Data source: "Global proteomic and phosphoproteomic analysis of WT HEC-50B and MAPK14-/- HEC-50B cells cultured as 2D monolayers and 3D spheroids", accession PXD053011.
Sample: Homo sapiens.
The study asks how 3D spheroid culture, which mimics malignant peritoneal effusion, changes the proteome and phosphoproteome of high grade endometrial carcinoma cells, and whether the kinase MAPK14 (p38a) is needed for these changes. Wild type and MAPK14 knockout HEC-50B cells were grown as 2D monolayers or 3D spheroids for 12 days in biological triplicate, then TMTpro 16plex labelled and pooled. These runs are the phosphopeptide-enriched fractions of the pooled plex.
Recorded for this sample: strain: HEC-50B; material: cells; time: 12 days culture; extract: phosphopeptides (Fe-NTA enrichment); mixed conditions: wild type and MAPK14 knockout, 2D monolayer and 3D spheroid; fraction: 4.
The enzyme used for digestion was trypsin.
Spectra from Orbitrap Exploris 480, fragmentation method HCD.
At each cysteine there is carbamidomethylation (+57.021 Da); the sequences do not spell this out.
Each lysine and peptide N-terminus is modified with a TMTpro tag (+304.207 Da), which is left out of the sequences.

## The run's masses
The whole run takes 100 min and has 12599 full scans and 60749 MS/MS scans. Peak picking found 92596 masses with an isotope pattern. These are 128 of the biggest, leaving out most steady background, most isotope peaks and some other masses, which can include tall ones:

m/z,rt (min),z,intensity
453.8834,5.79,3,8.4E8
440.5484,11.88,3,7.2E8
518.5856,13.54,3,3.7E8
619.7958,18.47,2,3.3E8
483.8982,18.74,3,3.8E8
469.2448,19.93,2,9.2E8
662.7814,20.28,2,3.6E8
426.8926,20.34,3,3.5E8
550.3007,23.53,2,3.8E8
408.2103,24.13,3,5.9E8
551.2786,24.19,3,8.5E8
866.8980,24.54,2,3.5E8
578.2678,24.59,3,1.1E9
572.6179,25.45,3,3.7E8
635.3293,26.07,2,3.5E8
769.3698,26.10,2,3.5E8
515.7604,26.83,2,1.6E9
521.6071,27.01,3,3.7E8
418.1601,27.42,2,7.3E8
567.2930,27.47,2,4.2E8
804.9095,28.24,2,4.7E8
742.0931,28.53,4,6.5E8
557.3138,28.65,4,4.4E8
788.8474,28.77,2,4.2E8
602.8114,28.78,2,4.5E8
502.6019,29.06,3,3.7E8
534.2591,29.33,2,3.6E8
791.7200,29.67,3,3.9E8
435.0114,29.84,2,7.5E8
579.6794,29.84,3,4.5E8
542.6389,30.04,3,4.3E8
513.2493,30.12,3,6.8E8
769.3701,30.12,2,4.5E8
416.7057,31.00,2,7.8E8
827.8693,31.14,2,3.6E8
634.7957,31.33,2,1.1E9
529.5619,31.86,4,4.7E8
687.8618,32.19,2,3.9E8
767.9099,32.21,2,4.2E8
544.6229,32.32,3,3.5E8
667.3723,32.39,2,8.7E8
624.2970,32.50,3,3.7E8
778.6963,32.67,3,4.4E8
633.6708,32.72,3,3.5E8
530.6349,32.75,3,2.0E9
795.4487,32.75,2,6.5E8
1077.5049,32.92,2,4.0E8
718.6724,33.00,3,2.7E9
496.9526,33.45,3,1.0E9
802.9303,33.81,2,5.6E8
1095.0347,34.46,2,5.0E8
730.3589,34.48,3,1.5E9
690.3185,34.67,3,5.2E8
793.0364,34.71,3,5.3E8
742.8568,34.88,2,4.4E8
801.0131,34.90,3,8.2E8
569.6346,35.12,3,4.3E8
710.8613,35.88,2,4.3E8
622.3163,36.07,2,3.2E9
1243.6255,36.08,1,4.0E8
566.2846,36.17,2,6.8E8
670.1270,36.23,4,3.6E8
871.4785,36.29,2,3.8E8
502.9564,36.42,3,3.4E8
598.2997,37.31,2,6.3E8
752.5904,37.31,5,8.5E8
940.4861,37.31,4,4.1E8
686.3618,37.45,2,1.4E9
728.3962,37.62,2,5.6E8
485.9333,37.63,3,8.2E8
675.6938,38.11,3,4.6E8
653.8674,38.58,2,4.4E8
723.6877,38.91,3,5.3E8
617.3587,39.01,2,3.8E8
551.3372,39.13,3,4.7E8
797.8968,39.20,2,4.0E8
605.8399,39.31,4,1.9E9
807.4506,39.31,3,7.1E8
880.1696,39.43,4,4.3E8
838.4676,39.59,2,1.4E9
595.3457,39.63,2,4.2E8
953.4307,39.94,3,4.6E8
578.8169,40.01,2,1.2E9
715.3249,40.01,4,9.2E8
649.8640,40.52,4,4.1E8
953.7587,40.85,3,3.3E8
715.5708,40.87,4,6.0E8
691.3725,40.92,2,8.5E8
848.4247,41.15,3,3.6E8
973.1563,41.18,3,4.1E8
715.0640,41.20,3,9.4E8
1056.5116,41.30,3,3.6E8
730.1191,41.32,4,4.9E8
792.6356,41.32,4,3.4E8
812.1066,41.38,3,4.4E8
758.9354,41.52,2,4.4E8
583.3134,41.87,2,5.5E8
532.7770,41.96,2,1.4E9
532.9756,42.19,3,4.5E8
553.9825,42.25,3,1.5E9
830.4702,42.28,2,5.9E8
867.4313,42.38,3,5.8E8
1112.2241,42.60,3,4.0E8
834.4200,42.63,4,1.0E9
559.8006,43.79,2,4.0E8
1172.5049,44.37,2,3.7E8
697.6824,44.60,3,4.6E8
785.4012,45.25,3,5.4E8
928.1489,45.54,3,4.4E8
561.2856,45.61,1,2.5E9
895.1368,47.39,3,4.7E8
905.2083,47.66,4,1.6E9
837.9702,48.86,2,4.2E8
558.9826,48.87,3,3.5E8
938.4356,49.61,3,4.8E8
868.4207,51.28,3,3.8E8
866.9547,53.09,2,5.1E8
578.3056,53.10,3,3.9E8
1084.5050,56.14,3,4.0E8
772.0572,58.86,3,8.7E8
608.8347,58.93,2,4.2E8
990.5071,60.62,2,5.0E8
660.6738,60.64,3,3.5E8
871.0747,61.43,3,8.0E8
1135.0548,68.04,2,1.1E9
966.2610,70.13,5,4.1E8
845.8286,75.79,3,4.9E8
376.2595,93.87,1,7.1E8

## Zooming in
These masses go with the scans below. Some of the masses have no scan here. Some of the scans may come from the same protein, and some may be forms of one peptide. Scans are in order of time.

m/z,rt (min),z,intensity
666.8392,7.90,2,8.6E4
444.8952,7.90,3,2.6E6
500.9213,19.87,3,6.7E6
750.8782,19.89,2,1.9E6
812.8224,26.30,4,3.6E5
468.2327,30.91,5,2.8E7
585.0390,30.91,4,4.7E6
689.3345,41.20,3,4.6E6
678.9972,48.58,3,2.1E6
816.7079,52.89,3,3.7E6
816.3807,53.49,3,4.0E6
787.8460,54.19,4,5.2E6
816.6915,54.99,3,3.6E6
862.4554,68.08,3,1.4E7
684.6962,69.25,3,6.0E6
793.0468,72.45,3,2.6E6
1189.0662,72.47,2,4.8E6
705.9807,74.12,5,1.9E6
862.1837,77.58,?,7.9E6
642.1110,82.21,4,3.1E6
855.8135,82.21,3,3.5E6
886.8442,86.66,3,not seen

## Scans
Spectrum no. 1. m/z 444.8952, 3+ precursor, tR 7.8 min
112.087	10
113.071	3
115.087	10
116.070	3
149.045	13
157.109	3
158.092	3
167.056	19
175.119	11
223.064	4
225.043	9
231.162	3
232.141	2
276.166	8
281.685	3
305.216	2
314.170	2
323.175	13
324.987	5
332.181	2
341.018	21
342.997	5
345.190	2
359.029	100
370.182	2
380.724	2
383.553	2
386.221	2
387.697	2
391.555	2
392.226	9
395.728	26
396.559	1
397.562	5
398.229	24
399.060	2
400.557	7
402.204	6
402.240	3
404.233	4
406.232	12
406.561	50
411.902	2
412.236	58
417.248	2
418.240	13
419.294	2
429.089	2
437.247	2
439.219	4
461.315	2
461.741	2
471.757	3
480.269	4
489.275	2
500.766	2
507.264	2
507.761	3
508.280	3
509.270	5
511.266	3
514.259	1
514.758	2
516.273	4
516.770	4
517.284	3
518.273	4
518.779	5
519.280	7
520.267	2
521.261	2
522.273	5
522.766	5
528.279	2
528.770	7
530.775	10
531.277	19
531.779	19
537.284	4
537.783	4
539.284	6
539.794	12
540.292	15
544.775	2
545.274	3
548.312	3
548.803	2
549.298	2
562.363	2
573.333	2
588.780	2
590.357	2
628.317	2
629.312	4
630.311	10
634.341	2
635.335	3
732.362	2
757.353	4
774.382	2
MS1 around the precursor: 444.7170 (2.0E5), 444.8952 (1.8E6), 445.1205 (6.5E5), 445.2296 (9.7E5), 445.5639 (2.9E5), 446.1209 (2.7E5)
Assignments:
175.119  y1 +R
276.166  y2 +T
461.315  b1 +R
231.162  b1^2
590.357  b2 +E
417.248  b4^2 +SR
157.109  y1-H2O
158.092  y1-NH3
345.190  y3-H3PO4
323.175  y6-H3PO4^2
774.382  y7-H3PO4
387.697  y7-H3PO4^2
573.333  b2-NH3
437.247  b5-NH3^2
480.269  b6-H3PO4^2
562.363  a2
412.236  p-H3PO4^3
439.219  p-NH3^3
112.087  imm. R-NH3
305.216  cleaved tag
Proposed peptides:
- RESRGS(ph)TR [90%]
Protein: Ubiquitin carboxyl-terminal hydrolase 39 (USP39, Q53GS9)

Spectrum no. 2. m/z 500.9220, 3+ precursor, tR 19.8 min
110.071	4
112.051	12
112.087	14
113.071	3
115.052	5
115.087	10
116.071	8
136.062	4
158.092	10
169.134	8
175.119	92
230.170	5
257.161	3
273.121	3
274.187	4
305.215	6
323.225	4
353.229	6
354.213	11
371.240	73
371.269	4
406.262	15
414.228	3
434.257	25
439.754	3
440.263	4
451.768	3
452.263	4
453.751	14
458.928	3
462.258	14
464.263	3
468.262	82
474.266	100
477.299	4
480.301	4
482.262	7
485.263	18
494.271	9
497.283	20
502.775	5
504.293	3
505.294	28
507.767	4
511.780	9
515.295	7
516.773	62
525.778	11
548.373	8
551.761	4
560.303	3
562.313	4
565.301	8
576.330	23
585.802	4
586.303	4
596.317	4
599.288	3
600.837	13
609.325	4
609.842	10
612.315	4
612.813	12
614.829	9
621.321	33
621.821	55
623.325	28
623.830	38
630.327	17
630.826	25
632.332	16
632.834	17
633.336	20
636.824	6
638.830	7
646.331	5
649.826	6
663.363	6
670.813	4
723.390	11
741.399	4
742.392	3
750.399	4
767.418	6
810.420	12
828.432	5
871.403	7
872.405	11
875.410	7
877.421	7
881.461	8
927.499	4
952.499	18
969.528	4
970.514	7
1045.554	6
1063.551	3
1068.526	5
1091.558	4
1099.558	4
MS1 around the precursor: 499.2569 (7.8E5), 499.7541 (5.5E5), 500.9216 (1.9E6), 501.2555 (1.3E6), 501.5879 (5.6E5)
Assignments:
175.119  y1 +R
274.187  y2 +V
371.240  y3 +P
434.257  b1 +E
505.294  b2 +A
576.330  b3 +A
663.363  b4 +S
750.399  b5 +S
453.751  b6^2 +R
482.262  b7^2 +G
158.092  y1-NH3
257.161  y2-NH3
353.229  y3-H2O
354.213  y3-NH3
440.263  y4-H3PO4
497.283  y5-H3PO4
414.228  y8-H3PO4^2
969.528  y10-H3PO4
485.263  y10-H3PO4^2
516.773  b8-H3PO4^2
565.301  b9-H3PO4^2
614.829  b10-H3PO4^2
406.262  a1
477.299  a2
468.262  p-H3PO4^3
112.087  imm. R-NH3
305.215  cleaved tag
Proposed peptides:
- EAASSRGS(ph)PVR [99%]
Protein: Ubiquitin carboxyl-terminal hydrolase 39 (USP39, Q53GS9)

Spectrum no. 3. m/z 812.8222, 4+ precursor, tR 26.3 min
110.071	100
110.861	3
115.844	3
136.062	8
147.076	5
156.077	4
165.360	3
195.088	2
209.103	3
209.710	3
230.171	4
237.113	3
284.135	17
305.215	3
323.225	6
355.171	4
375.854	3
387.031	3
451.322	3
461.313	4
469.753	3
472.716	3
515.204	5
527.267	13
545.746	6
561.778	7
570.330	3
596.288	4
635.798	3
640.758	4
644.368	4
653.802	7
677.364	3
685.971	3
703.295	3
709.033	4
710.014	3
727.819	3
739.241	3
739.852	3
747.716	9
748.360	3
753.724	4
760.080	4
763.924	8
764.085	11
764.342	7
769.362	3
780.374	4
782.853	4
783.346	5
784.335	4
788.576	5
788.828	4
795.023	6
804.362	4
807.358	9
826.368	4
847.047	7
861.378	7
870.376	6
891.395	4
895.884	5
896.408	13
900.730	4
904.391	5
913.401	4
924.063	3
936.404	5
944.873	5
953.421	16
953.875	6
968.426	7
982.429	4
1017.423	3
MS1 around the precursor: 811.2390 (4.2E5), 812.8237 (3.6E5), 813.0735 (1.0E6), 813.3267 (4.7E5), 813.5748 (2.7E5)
Assignments:
147.076  y1 +Q
284.135  y2 +H
355.171  y3 +A
515.204  y4 +C
896.408  y8
953.421  y9 +G
545.746  y10^2 +H
461.313  b1 +R
469.753  b5^2
527.267  b6^2 +D
936.404  y9-NH3
644.368  b3-NH3
561.778  b7-H3PO4^2
195.088  int(HG)
209.103  int(AH)
110.071  imm. H
305.215  cleaved tag
Proposed peptides:
- REAYNDS(ph)SDEESSS(ph)HHGPGVQCAHQ [20%]
- REAYNDS(ph)SDEESS(ph)SHHGPGVQCAHQ [15%]
- REAYNDS(ph)SDEES(ph)SSHHGPGVQCAHQ [15%]
- REAYNDS(ph)S(ph)DEESSSHHGPGVQCAHQ [10%]
Protein: DnaJ homolog subfamily A member 2 (DNAJA2, O60884), if the peptide is right

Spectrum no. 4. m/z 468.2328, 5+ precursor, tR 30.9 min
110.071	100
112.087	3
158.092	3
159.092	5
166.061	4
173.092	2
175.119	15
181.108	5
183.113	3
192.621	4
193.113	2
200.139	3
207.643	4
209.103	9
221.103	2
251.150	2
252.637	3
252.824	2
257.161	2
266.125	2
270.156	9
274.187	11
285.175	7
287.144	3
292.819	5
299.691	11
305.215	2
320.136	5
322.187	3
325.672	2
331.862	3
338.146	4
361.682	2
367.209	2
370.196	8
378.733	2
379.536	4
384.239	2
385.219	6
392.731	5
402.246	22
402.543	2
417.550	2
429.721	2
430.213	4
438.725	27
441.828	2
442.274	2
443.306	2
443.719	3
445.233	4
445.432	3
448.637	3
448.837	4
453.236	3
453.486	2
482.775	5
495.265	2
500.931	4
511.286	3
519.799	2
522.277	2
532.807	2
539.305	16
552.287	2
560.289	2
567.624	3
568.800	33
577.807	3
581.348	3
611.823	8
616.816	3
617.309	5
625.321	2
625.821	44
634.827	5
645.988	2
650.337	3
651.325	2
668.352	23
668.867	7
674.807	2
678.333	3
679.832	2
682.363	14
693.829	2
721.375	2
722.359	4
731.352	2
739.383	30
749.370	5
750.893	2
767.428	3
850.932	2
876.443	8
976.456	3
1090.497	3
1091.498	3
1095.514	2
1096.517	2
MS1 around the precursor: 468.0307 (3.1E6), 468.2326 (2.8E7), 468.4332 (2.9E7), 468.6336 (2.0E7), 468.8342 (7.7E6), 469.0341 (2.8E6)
Assignments:
175.119  y1 +R
274.187  y2 +V
402.246  y3 +Q
539.305  y4 +H
270.156  y4^2
668.352  y5 +E
739.383  y6 +A
370.196  y6^2
876.443  y7 +H
438.725  y7^2
292.819  y7^3
495.265  y8^2 +I
552.287  y9^2 +N
442.274  b1 +H
299.691  b2^2 +R
392.731  b3^2 +W
674.807  b8^2
731.352  b9^2 +I
158.092  y1-NH3
257.161  y2-NH3
385.219  y3-NH3
193.113  y3-NH3^2
522.277  y4-NH3
650.337  y5-H2O
651.325  y5-NH3
325.672  y5-H2O^2
721.375  y6-H2O
722.359  y6-NH3
361.682  y6-NH3^2
429.721  y7-H2O^2
430.213  y7-NH3^2
679.832  y12-H3PO4^2
581.348  b2-NH3
767.428  b3-NH3
482.775  b5-H3PO4^2
511.286  b6-H3PO4^2
568.800  b7-H3PO4^2
625.821  b8-H3PO4^2
682.363  b9-H3PO4^2
750.893  b10-H3PO4^2
850.932  b12-H3PO4^2
448.637  p-H3PO4^5
181.108  int(HA-CO)
209.103  int(HA)
251.150  int(IH)
266.125  int(HQ)
320.136  int(HAE-H2O)
322.187  int(IHA)
338.146  int(HAE)
110.071  imm. H
112.087  imm. R-NH3
159.092  imm. W
305.215  cleaved tag
448.837  p-H3PO4^5 iso1
Proposed peptides:
- HRWPT(ph)GDNIHAEHQVR [99%]
Protein: Pumilio homolog 1 (PUM1, Q14671)

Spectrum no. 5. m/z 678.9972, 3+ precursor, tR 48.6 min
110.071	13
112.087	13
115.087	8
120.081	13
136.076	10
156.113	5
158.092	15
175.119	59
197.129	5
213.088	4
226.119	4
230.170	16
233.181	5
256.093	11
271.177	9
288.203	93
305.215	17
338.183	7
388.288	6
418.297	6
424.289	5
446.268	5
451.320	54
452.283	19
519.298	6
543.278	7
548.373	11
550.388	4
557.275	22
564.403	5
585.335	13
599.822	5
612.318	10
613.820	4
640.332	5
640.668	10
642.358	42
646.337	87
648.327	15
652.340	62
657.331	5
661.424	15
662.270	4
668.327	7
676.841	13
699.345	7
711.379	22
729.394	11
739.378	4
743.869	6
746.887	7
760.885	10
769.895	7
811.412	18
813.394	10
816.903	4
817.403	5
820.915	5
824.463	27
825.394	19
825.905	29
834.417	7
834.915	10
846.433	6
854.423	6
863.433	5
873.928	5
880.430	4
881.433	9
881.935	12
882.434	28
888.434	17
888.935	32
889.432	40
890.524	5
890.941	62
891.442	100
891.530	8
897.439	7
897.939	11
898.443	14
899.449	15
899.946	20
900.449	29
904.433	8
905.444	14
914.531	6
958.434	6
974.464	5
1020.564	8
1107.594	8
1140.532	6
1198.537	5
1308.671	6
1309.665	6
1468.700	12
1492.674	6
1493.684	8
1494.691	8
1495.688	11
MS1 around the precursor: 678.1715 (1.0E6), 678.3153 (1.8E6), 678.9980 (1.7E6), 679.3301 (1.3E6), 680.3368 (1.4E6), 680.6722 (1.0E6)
Assignments:
175.119  y1 +R
288.203  y2 +L
585.335  y5 +PAE
642.358  y6 +G
452.283  b1 +F
612.318  b2 +C
699.345  b3 +S
813.394  b4 +N
557.275  b7^2 +SGR
613.820  b8^2 +L
158.092  y1-NH3
271.177  y2-NH3
711.379  y7-H3PO4
824.463  y8-H3PO4
904.433  y8-H2O
519.298  y10-H3PO4^2
648.327  b9-H3PO4^2
676.841  b10-H3PO4^2
760.885  b12-H3PO4^2
424.289  a1
646.337  p-H3PO4^3
226.119  int(GPA)
112.087  imm. R-NH3
120.081  imm. F
305.215  cleaved tag
Proposed peptides:
- FCSNSGRLS(ph)GPAELR [99%]
Protein: Melanoma inhibitory activity protein 2 (MIA2, Q96PC5)

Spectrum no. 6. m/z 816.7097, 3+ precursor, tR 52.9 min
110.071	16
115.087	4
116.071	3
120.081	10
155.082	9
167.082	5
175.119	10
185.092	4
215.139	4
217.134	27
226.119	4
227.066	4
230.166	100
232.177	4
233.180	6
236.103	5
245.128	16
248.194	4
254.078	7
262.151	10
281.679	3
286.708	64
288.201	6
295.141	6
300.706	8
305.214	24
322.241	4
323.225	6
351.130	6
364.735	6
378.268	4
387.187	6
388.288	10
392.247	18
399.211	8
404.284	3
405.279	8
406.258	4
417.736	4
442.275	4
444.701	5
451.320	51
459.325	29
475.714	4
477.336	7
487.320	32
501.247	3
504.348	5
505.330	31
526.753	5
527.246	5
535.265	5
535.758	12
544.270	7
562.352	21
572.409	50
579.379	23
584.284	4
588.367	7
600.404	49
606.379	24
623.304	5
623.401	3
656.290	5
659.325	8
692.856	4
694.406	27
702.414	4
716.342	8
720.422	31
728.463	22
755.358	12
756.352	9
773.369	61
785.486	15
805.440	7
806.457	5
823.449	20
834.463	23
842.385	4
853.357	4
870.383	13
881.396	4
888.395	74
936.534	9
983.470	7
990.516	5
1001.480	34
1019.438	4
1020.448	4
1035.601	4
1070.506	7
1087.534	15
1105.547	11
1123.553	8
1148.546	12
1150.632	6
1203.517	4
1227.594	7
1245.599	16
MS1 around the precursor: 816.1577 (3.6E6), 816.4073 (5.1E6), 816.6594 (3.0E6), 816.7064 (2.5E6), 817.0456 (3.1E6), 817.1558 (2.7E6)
Assignments:
175.119  y1 +R
262.151  y2 +S
399.211  y3 +H
659.325  y5 +PY
716.342  y6 +G
773.369  y7 +G
387.187  y7^2
888.395  y8 +N(deam)
444.701  y8^2
501.247  y9^2 +L
1148.546  y10 +F
1245.599  y11 +P
623.304  y11^2
392.247  b1 +S
505.330  b2 +I
606.379  b3 +T
720.422  b4 +N
834.463  b5 +N
1203.517  b8 +S(ph)SD
755.358  y7-H2O
870.383  y8-H2O
1227.594  y11-H2O
487.320  b2-H2O
588.367  b3-H2O
702.414  b4-H2O
990.516  b7-H3PO4
1105.547  b8-H3PO4
477.336  a2
155.082  int(GP)
215.139  int(IT)
217.134  int(PF-CO)
245.128  int(PF)
110.071  imm. H
120.081  imm. F
305.214  cleaved tag
Proposed peptides:
- SITNNS(ph)SDPFLN(deam)GGPYHSR [90%]
Protein: WW domain-containing transcription regulator protein 1 (WWTR1, Q9GZV5)

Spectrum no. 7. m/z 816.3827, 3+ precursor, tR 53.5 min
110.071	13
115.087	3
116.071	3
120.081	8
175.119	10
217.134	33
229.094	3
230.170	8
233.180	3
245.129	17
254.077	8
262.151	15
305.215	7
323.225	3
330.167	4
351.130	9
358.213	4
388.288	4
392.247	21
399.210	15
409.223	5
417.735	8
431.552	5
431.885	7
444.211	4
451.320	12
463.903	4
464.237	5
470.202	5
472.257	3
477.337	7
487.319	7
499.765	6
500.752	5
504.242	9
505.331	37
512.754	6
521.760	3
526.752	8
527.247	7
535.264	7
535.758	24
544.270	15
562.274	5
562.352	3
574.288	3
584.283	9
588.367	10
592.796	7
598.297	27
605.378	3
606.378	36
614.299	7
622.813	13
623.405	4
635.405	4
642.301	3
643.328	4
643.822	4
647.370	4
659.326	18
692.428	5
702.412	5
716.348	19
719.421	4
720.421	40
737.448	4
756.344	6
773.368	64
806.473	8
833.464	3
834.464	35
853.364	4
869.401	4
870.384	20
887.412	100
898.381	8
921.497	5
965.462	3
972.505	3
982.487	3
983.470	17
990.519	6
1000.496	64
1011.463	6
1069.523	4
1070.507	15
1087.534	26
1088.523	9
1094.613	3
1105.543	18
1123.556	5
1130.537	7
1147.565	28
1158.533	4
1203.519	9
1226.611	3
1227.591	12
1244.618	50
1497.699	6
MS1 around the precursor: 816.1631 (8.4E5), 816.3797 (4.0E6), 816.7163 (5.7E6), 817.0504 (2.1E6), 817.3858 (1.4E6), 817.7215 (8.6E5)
Compared with scan 6, this peptide measures about 0.98 Da lighter. The peaks in common include that scan's b5, b8, y1, y2, y3, y5, y6 and y7. Moved by the same mass, divided by the ion's charge: scan 6's y8 to 887.412, y8^2 to 444.211, y9^2 to 500.752, y10 to 1147.565, y11 to 1244.618.
Assignments:
175.119  y1 +R
262.151  y2 +S
399.210  y3 +H
562.274  y4 +Y
659.326  y5 +P
330.167  y5^2
716.348  y6 +G
773.368  y7 +G
887.412  y8 +N
444.211  y8^2
1000.496  y9 +L
500.752  y9^2
1147.565  y10 +F
574.288  y10^2
1244.618  y11 +P
622.813  y11^2
392.247  b1 +S
505.331  b2 +I
606.378  b3 +T
720.421  b4 +N
834.464  b5 +N
921.497  b6 +S
1203.519  b8 +S(ph)D
642.301  y5-NH3
756.344  y7-NH3
869.401  y8-H2O
870.384  y8-NH3
982.487  y9-H2O
983.470  y9-NH3
1130.537  y10-NH3
1226.611  y11-H2O
1227.591  y11-NH3
614.299  y11-NH3^2
487.319  b2-H2O
588.367  b3-H2O
702.412  b4-H2O
990.519  b7-H3PO4
1105.543  b8-H3PO4
477.337  a2
692.428  a4
806.473  a5
217.134  int(PF-CO)
229.094  int(NN)
245.129  int(PF)
358.213  int(PFL)
472.257  int(PFLN)
110.071  imm. H
120.081  imm. F
305.215  cleaved tag
Proposed peptides:
- SITNNSS(ph)DPFLNGGPYHSR [95%]
Protein: WW domain-containing transcription regulator protein 1 (WWTR1, Q9GZV5)

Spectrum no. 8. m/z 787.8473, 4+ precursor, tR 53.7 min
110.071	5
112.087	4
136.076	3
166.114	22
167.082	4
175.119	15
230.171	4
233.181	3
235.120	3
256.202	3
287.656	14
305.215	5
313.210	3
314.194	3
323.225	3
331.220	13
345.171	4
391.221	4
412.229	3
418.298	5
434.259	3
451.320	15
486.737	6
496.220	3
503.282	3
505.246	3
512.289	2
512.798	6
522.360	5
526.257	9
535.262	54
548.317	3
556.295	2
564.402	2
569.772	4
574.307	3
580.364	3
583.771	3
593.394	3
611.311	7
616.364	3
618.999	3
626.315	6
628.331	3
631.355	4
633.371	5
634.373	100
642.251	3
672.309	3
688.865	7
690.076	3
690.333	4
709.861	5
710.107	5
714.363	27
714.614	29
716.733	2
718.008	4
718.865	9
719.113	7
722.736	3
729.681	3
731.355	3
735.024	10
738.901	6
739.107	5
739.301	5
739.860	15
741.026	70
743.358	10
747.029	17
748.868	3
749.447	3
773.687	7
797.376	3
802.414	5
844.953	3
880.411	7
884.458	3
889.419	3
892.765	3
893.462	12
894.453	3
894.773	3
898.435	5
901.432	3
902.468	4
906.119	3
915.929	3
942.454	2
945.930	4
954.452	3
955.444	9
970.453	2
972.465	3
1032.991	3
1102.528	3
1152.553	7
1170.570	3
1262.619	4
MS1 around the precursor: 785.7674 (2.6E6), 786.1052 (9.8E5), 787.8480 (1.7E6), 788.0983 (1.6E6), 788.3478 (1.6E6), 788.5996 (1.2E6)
Assignments:
175.119  y1 +R
331.220  y2 +R
166.114  y2^2
574.307  y4 +QD
287.656  y4^2
345.171  y5^2 +D
972.465  y7 +PW
486.737  y7^2
535.262  y8^2 +P
418.298  b1 +L
634.373  b3 +TD
512.798  b6^2 +PHR
548.317  b7^2 +A
313.210  y2-H2O
314.194  y2-NH3
556.295  y4-H2O
672.309  y5-NH3
954.452  y7-H2O
955.444  y7-NH3
526.257  y8-H2O^2
569.772  y9-H3PO4^2
626.315  y10-H3PO4^2
616.364  b3-H2O
631.355  b9-H3PO4^2
688.865  b10-H3PO4^2
235.120  int(PH)
391.221  int(PHR)
496.220  int(PPWD)
642.251  int(PWDQD)
739.301  int(PPWDQD)
110.071  imm. H
112.087  imm. R-NH3
305.215  cleaved tag
Proposed peptides:
- LTDPHRAPS(ph)DTGS(ph)LS(ph)PPWDQDRR [80%]
- LTDPHRAPS(ph)DT(ph)GSLS(ph)PPWDQDRR [20%]
Protein: Melanoma inhibitory activity protein 2 (MIA2, Q96PC5)

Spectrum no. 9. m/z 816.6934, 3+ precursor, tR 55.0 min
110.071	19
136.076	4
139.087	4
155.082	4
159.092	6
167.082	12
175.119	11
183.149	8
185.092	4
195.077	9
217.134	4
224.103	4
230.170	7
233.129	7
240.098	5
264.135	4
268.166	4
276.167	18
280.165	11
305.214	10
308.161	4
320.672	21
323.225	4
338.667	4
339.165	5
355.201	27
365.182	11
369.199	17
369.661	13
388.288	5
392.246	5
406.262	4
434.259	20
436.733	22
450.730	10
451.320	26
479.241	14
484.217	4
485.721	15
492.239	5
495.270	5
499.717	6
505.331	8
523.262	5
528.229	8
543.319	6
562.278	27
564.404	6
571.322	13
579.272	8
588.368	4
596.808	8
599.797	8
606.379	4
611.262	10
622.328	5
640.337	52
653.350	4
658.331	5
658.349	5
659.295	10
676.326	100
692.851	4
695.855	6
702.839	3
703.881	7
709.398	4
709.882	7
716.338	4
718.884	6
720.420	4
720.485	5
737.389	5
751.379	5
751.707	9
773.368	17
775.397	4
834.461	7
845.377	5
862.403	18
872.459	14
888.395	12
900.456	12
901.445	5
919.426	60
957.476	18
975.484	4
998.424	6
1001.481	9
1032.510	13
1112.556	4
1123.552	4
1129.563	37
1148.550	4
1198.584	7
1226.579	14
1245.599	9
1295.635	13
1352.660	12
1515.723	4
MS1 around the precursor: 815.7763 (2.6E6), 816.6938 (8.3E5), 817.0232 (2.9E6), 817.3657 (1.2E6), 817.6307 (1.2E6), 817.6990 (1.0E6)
Assignments:
175.119  y1 +R
276.167  y2 +T
492.239  y4 +SE
579.272  y5 +S
676.326  y6 +P
338.667  y6^2
862.403  y7 +W
919.426  y8 +G
1032.510  y9 +L
1129.563  y10 +P
434.259  b1 +E
571.322  b2 +H
369.661  b3^2 +S(ph)
998.424  b5 +PY
499.717  b5^2
528.229  b6^2 +G
659.295  y6-NH3
845.377  y7-NH3
1198.584  y11-H3PO4
599.797  y11-H3PO4^2
1295.635  y12-H3PO4
1352.660  y13-H3PO4
1515.723  y14-H3PO4
640.337  b3-H3PO4
320.672  b3-H3PO4^2
737.389  b4-H3PO4
369.199  b4-H3PO4^2
900.456  b5-H3PO4
450.730  b5-H3PO4^2
957.476  b6-H3PO4
479.241  b6-H3PO4^2
611.262  b8-H3PO4^2
716.338  b10-H3PO4^2
406.262  a1
543.319  a2
155.082  int(GP)
167.082  int(PS-H2O)
185.092  int(PS)
268.166  int(PLG)
110.071  imm. H
136.076  imm. Y
159.092  imm. W
305.214  cleaved tag
Proposed peptides:
- EHS(ph)PYGPS(ph)PLGWPSSETR [99%]
Protein: Melanoma inhibitory activity protein 2 (MIA2, Q96PC5)

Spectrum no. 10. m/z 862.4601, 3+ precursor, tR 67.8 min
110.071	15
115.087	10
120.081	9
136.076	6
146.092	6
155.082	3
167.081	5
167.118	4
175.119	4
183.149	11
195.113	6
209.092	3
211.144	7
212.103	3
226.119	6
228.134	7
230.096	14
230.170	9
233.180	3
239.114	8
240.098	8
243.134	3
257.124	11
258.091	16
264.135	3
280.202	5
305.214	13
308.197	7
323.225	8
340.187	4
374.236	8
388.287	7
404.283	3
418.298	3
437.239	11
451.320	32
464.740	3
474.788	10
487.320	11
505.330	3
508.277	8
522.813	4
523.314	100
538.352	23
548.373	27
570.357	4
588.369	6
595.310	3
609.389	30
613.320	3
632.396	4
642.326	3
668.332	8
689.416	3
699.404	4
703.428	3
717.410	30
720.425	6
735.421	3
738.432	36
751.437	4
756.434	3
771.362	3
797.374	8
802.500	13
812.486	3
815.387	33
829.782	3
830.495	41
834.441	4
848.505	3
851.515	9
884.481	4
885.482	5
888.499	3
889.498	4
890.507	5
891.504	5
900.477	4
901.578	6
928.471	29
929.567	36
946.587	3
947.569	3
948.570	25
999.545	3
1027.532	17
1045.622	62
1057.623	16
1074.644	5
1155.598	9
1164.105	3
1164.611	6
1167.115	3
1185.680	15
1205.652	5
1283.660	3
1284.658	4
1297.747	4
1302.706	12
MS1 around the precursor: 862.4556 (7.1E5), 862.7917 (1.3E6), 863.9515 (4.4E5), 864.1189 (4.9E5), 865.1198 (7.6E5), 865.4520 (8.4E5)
Assignments:
451.320  y1 +K
538.352  y2 +S
609.389  y3 +A
738.432  y4 +E
851.515  y5 +I
948.570  y6 +P
474.788  y6^2
1045.622  y7 +P
523.314  y7^2
1205.652  y8 +C
1302.706  y9 +P
815.387  b4
928.471  b5 +L
1027.532  b6 +V
1155.598  b7 +Q
1283.660  b8 +Q
720.425  y4-H2O
487.320  b2-H3PO4
588.369  b3-H3PO4
668.332  b3-H2O
717.410  b4-H3PO4
797.374  b4-H2O
830.495  b5-H3PO4
929.567  b6-H3PO4
1057.623  b7-H3PO4
1185.680  b8-H3PO4
900.477  a5
999.545  a6
167.118  int(PP-CO)
183.149  int(PI-CO)
195.113  int(PP)
211.144  int(PI)
226.119  int(QP)
228.134  int(VQ)
230.096  int(PC-CO)
243.134  int(EL)
257.124  int(QQ)
258.091  int(PC)
308.197  int(PPI)
340.187  int(PIE)
437.239  int(PPIE)
508.277  int(PPIEA)
595.310  int(PPIEAS)
305.214  cleaved tag
1284.658  b8 iso1
Proposed peptides:
- S(ph)LTELVQQPCPPIEASK [85%]
- SLT(ph)ELVQQPCPPIEASK [15%]
Protein: Homeobox protein cut-like 1 (CUX1, P39880)

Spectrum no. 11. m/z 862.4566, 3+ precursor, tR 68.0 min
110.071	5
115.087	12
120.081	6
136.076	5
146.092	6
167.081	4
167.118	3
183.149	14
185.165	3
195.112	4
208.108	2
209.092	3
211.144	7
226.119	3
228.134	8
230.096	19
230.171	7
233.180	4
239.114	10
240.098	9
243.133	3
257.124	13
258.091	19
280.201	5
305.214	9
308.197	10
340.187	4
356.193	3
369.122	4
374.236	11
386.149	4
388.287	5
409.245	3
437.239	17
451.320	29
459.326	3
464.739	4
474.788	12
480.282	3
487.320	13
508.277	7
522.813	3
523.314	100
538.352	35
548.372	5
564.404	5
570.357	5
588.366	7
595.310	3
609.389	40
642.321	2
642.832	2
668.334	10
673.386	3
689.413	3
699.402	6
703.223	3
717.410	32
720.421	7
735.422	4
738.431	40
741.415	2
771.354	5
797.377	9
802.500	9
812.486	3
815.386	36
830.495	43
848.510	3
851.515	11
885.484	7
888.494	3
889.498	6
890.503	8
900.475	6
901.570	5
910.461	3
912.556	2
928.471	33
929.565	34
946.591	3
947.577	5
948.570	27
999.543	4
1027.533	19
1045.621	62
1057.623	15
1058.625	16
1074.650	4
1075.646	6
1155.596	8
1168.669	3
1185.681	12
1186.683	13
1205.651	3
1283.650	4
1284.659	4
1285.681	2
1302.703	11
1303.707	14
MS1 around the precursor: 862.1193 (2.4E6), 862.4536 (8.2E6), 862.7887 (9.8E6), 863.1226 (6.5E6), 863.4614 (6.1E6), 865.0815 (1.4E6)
Same precursor as scan 10 and at about the same time. The peaks in common include scan 10's y4, y5, y6, y6^2, y7, y7^2, y8 and y9.
Assignments:
451.320  y1 +K
538.352  y2 +S
609.389  y3 +A
738.431  y4 +E
851.515  y5 +I
948.570  y6 +P
474.788  y6^2
1045.621  y7 +P
523.314  y7^2
1205.651  y8 +C
1302.703  y9 +P
815.386  b4
928.471  b5 +L
1027.533  b6 +V
1155.596  b7 +Q
1283.650  b8 +Q
720.421  y4-H2O
1285.681  y9-NH3
487.320  b2-H3PO4
588.366  b3-H3PO4
668.334  b3-H2O
717.410  b4-H3PO4
797.377  b4-H2O
830.495  b5-H3PO4
910.461  b5-H2O
929.565  b6-H3PO4
1057.623  b7-H3PO4
1185.681  b8-H3PO4
900.475  a5
999.543  a6
167.118  int(PP-CO)
183.149  int(PI-CO)
195.112  int(PP)
211.144  int(PI)
226.119  int(QP)
228.134  int(VQ)
230.096  int(PC-CO)
243.133  int(EL)
257.124  int(QQ)
258.091  int(PC)
308.197  int(PPI)
340.187  int(PIE)
356.193  int(VQQ)
386.149  int(QPC)
437.239  int(PPIE)
508.277  int(PPIEA)
595.310  int(PPIEAS)
305.214  cleaved tag
1058.625  b7-H3PO4 iso1
1186.683  b8-H3PO4 iso1
1284.659  b8 iso1
1303.707  y9 iso1
Proposed peptides:
- S(ph)LTELVQQPCPPIEASK [98%]
Protein: Homeobox protein cut-like 1 (CUX1, P39880)

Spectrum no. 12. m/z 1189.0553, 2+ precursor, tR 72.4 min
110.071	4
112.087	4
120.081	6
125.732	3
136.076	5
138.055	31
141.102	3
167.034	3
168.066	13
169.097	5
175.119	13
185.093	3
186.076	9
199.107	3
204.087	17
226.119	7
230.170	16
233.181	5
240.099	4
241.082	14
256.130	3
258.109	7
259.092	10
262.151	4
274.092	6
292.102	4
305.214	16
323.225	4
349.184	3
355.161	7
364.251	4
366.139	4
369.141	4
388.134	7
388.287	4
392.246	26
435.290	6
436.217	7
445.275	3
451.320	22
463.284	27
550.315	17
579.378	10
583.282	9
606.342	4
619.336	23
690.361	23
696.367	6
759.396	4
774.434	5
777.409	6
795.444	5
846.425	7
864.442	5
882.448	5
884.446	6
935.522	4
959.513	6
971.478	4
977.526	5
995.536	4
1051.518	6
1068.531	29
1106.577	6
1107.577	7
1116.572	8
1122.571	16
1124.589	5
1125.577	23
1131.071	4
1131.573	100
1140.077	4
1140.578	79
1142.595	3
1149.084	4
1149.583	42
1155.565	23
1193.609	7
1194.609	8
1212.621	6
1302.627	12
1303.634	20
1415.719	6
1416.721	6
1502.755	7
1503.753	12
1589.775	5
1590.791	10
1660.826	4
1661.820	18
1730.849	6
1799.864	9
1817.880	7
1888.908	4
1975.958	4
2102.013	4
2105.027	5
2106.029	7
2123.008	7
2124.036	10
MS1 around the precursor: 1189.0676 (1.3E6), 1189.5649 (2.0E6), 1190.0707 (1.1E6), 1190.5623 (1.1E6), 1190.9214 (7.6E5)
Assignments:
175.119  y1 +R
262.151  y2 +S
349.184  y3 +S
436.217  y4 +S
583.282  y5 +F
696.367  y6 +L
884.446  y8 +ST
971.478  y9 +S
1068.531  y10 +P
1155.565  y11 +S
1302.627  y12 +F
1415.719  y13 +L
1502.755  y14 +S
1589.775  y15 +S
1660.826  y16 +A
392.246  b1 +S
463.284  b2 +A
550.315  b3 +S
445.275  b2-H2O
619.336  b4-H3PO4
777.409  b6-H3PO4
864.442  b7-H3PO4
977.526  b8-H3PO4
1124.589  b9-H3PO4
2105.027  b19-H3PO4
364.251  a1
435.290  a2
1140.077  p-H3PO4^2
112.087  imm. R-NH3
120.081  imm. F
305.214  cleaved tag
1416.721  y13 iso1
2106.029  b19-H3PO4 iso1
Proposed peptides:
- SASS(ph)ASSLFSPSSTLFSSSR [85%]
Protein: Pumilio homolog 1 (PUM1, Q14671)

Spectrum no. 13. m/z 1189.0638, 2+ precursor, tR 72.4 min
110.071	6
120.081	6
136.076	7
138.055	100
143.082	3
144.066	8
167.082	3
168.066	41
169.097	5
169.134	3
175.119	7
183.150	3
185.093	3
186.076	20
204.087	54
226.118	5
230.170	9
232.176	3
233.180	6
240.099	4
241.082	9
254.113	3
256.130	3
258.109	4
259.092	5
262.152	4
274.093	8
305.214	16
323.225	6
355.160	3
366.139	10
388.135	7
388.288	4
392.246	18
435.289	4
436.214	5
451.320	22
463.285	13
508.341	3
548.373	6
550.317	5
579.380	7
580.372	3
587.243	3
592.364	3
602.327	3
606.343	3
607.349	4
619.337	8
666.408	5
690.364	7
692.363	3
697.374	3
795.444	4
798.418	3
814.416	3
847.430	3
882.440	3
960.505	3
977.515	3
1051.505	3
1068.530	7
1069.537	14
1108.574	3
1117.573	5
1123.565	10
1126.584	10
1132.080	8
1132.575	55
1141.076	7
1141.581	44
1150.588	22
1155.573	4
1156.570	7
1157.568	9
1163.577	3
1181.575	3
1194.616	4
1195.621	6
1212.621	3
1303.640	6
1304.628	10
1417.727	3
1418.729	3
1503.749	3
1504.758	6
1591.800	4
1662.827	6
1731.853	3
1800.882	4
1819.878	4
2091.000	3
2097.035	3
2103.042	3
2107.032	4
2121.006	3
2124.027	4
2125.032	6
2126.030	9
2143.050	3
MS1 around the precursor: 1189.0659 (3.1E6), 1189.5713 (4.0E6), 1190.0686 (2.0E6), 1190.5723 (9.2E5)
Assignments:
175.119  y1 +R
262.152  y2 +S
436.214  y4 +SS
1068.530  y10
1155.573  y11 +S
392.246  b1 +S
463.285  b2 +A
550.317  b3 +S
1051.505  y10-NH3
619.337  b4-H3PO4
977.515  b8-H3PO4
435.289  a2
120.081  imm. F
305.214  cleaved tag
Proposed peptides:
- SASS(ph)ASSLFSPSSTLFSSSR [30%]
- SASSAS(ph)SLFSPSSTLFSSSR [25%]
- SASSASS(ph)LFSPSSTLFSSSR [20%]
- SASSASSLFS(ph)PSSTLFSSSR [10%]
Protein: Pumilio homolog 1 (PUM1, Q14671)

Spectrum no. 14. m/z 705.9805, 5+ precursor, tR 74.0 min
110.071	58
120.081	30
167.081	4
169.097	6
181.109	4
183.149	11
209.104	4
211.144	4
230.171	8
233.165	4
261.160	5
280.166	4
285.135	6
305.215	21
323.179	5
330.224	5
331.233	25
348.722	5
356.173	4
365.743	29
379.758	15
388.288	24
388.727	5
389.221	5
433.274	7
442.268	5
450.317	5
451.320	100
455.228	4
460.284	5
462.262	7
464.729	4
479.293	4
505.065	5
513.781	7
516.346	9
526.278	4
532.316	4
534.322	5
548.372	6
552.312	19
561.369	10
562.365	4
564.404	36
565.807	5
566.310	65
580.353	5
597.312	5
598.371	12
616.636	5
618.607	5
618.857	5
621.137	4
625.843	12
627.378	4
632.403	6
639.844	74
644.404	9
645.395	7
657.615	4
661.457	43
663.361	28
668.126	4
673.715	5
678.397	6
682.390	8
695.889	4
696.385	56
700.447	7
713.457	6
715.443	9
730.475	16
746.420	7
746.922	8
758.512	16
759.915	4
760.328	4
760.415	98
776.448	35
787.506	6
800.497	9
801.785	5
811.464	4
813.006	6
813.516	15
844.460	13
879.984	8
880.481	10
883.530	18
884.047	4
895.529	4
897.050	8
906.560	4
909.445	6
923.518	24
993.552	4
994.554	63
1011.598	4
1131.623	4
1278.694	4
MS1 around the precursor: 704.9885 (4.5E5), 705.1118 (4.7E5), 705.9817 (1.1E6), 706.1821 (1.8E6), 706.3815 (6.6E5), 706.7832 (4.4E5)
Assignments:
451.320  y1 +K
564.404  y2 +L
661.457  y3 +P
331.233  y3^2
513.781  y6^2 +PTS(ph)
433.274  b1 +Q
534.322  b2 +T
663.361  b3 +E
776.448  b4 +L
923.518  b5 +F
994.554  b6 +A
1131.623  b7 +H
566.310  b7^2
639.844  b8^2 +F
696.385  b9^2 +I
760.415  b10^2 +Q
844.460  b12^2 +PA
879.984  b13^2 +A
730.475  y4-H3PO4
365.743  y4-H3PO4^2
169.097  int(PA)
181.109  int(AH-CO)
183.149  int(PL-CO)
209.104  int(AH)
211.144  int(PL)
233.165  int(LF-CO)
261.160  int(LF)
285.135  int(HF)
356.173  int(FAH)
389.221  int(FIQ)
526.278  int(HFIQ)
561.369  int(QK)
632.403  int(AQK)
800.497  int(PAAQK)
110.071  imm. H
120.081  imm. F
305.215  cleaved tag
880.481  b13^2 iso1
Proposed peptides:
- QTELFAHFIQPAAQKT(ph)PTS(ph)PLK [85%]
- QTELFAHFIQPAAQKTPT(ph)S(ph)PLK [10%]
Protein: SWI/SNF-related matrix-associated actin-dependent regulator of chromatin subfamily A member 5 (SMARCA5, O60264)

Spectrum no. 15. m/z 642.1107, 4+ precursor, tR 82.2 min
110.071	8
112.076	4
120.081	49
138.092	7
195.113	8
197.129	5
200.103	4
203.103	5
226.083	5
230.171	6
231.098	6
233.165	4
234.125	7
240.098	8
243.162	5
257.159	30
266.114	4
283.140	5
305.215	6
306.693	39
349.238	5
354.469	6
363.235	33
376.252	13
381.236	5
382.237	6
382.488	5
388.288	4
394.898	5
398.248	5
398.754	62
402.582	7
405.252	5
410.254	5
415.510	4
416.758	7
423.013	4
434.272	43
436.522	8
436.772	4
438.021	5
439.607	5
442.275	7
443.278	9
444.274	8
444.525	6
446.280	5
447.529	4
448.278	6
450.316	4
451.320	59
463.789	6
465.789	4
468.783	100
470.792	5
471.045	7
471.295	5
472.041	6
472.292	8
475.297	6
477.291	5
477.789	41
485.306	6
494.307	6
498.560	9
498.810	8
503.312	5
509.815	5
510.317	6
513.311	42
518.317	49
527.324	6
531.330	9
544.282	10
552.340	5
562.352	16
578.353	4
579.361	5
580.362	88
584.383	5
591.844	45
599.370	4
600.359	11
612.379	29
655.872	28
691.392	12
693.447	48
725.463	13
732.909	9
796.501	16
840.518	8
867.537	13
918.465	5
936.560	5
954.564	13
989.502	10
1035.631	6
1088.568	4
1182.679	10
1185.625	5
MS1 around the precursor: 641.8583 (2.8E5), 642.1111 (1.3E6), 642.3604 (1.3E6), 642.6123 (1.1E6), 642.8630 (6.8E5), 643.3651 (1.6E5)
Assignments:
451.320  y1 +K
580.362  y2 +E
693.447  y3 +L
840.518  y4 +F
376.252  b1 +A
513.311  b2 +H
257.159  b2^2
612.379  b3 +V
306.693  b3^2
725.463  b4 +L
363.235  b4^2
796.501  b5 +A
398.754  b5^2
867.537  b6 +A
434.272  b6^2
954.564  b7 +S
477.789  b7^2
527.324  b8^2 +V
1182.679  b9 +E
591.844  b9^2
655.872  b10^2 +Q
691.392  b11^2 +A
562.352  y2-H2O
936.560  b7-H2O
468.783  b7-H2O^2
1035.631  b8-H2O
518.317  b8-H2O^2
732.909  b12-H2O^2
584.383  a3
200.103  int(QA)
203.103  int(TE-CO)
231.098  int(TE)
110.071  imm. H
120.081  imm. F
305.215  cleaved tag
Proposed peptides:
- AHVLAASVEQATENFLEK [95%]
Protein: Catenin alpha-1 (CTNNA1, P35221)

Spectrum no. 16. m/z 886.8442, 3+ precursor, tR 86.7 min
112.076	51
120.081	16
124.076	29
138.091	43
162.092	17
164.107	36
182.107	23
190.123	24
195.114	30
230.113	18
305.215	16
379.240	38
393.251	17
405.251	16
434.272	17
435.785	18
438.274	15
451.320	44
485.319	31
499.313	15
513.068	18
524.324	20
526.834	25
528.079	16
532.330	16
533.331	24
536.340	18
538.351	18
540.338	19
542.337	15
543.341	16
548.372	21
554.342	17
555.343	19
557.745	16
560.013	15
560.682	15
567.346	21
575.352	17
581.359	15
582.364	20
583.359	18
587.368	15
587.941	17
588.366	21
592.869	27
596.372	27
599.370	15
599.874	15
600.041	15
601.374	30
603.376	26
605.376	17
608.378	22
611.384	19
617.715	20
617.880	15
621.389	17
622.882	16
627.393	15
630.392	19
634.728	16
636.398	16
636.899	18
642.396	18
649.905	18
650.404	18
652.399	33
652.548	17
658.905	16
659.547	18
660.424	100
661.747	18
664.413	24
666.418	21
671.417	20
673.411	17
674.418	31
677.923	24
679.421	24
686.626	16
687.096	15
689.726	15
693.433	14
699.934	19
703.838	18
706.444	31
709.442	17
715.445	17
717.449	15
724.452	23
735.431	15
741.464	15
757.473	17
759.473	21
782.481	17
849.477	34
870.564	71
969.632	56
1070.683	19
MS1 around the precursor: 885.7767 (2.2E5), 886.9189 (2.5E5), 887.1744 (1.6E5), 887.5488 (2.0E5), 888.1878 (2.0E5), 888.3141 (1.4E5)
Assignments:
451.320  y1 +K
538.351  y2 +S
652.399  y3 +N
660.424  b3 +LLE
757.473  b4 +P
870.564  b5 +L
969.632  b6 +V
1070.683  b7 +T
735.431  y4-H3PO4
849.477  y5-H3PO4
305.215  cleaved tag
Proposed peptides:
- LLEPLVTQVTTLVNT(ph)NSK [85%]
Protein: Catenin alpha-1 (CTNNA1, P35221)

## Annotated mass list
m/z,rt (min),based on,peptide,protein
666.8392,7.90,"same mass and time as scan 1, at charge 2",RESRGS(ph)TR,USP39
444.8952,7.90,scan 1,RESRGS(ph)TR,USP39
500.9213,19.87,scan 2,EAASSRGS(ph)PVR,USP39
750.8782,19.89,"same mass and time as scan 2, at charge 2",EAASSRGS(ph)PVR,USP39
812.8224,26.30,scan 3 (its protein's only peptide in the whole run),REAYNDS(ph)SDEESSS(ph)HHGPGVQCAHQ (only a guess),"DNAJA2, if the peptide is right (rests on one peptide)"
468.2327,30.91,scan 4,HRWPT(ph)GDNIHAEHQVR,PUM1
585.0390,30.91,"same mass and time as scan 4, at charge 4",HRWPT(ph)GDNIHAEHQVR,PUM1
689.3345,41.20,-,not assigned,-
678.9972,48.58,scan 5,FCSNSGRLS(ph)GPAELR,MIA2
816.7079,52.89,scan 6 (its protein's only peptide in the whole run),SITNNS(ph)SDPFLN(deam)GGPYHSR,WWTR1 (rests on one peptide)
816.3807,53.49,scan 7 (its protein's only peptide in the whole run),SITNNSS(ph)DPFLNGGPYHSR,WWTR1 (rests on one peptide)
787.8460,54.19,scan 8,LTDPHRAPS(ph)DTGS(ph)LS(ph)PPWDQDRR (site uncertain),MIA2
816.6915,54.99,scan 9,EHS(ph)PYGPS(ph)PLGWPSSETR,MIA2
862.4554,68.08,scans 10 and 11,S(ph)LTELVQQPCPPIEASK,CUX1
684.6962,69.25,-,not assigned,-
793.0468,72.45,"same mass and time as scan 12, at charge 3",SASS(ph)ASSLFSPSSTLFSSSR,PUM1
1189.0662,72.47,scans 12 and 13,SASS(ph)ASSLFSPSSTLFSSSR,PUM1
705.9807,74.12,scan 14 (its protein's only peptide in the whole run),QTELFAHFIQPAAQKT(ph)PTS(ph)PLK (site uncertain),SMARCA5 (rests on one peptide)
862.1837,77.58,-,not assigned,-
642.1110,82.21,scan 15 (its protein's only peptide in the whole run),AHVLAASVEQATENFLEK,CTNNA1 (rests on one peptide)
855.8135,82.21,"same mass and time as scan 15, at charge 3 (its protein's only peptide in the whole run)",AHVLAASVEQATENFLEK,CTNNA1 (rests on one peptide)
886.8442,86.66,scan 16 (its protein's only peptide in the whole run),LLEPLVTQVTTLVNT(ph)NSK,CTNNA1 (rests on one peptide)

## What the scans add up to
- Scans 1 and 2: 2 peptides of Ubiquitin carboxyl-terminal hydrolase 39 (USP39, Q53GS9). These scans cover residues 7-14 and 39-49 of its 565 residues.
- Scans 4, 12 and 13: 2 peptides of Pumilio homolog 1 (PUM1, Q14671). These scans cover residues 108-123 and 797-816 of its 1186 residues.
- Scans 5, 8 and 9: 3 peptides of Melanoma inhibitory activity protein 2 (MIA2, Q96PC5). These scans cover residues 1123-1140, 1190-1212 and 1235-1249 of its 1412 residues.
- Scans 15 and 16: 2 peptides of Catenin alpha-1 (CTNNA1, P35221). These scans cover residues 28-45 and 58-75 of its 906 residues.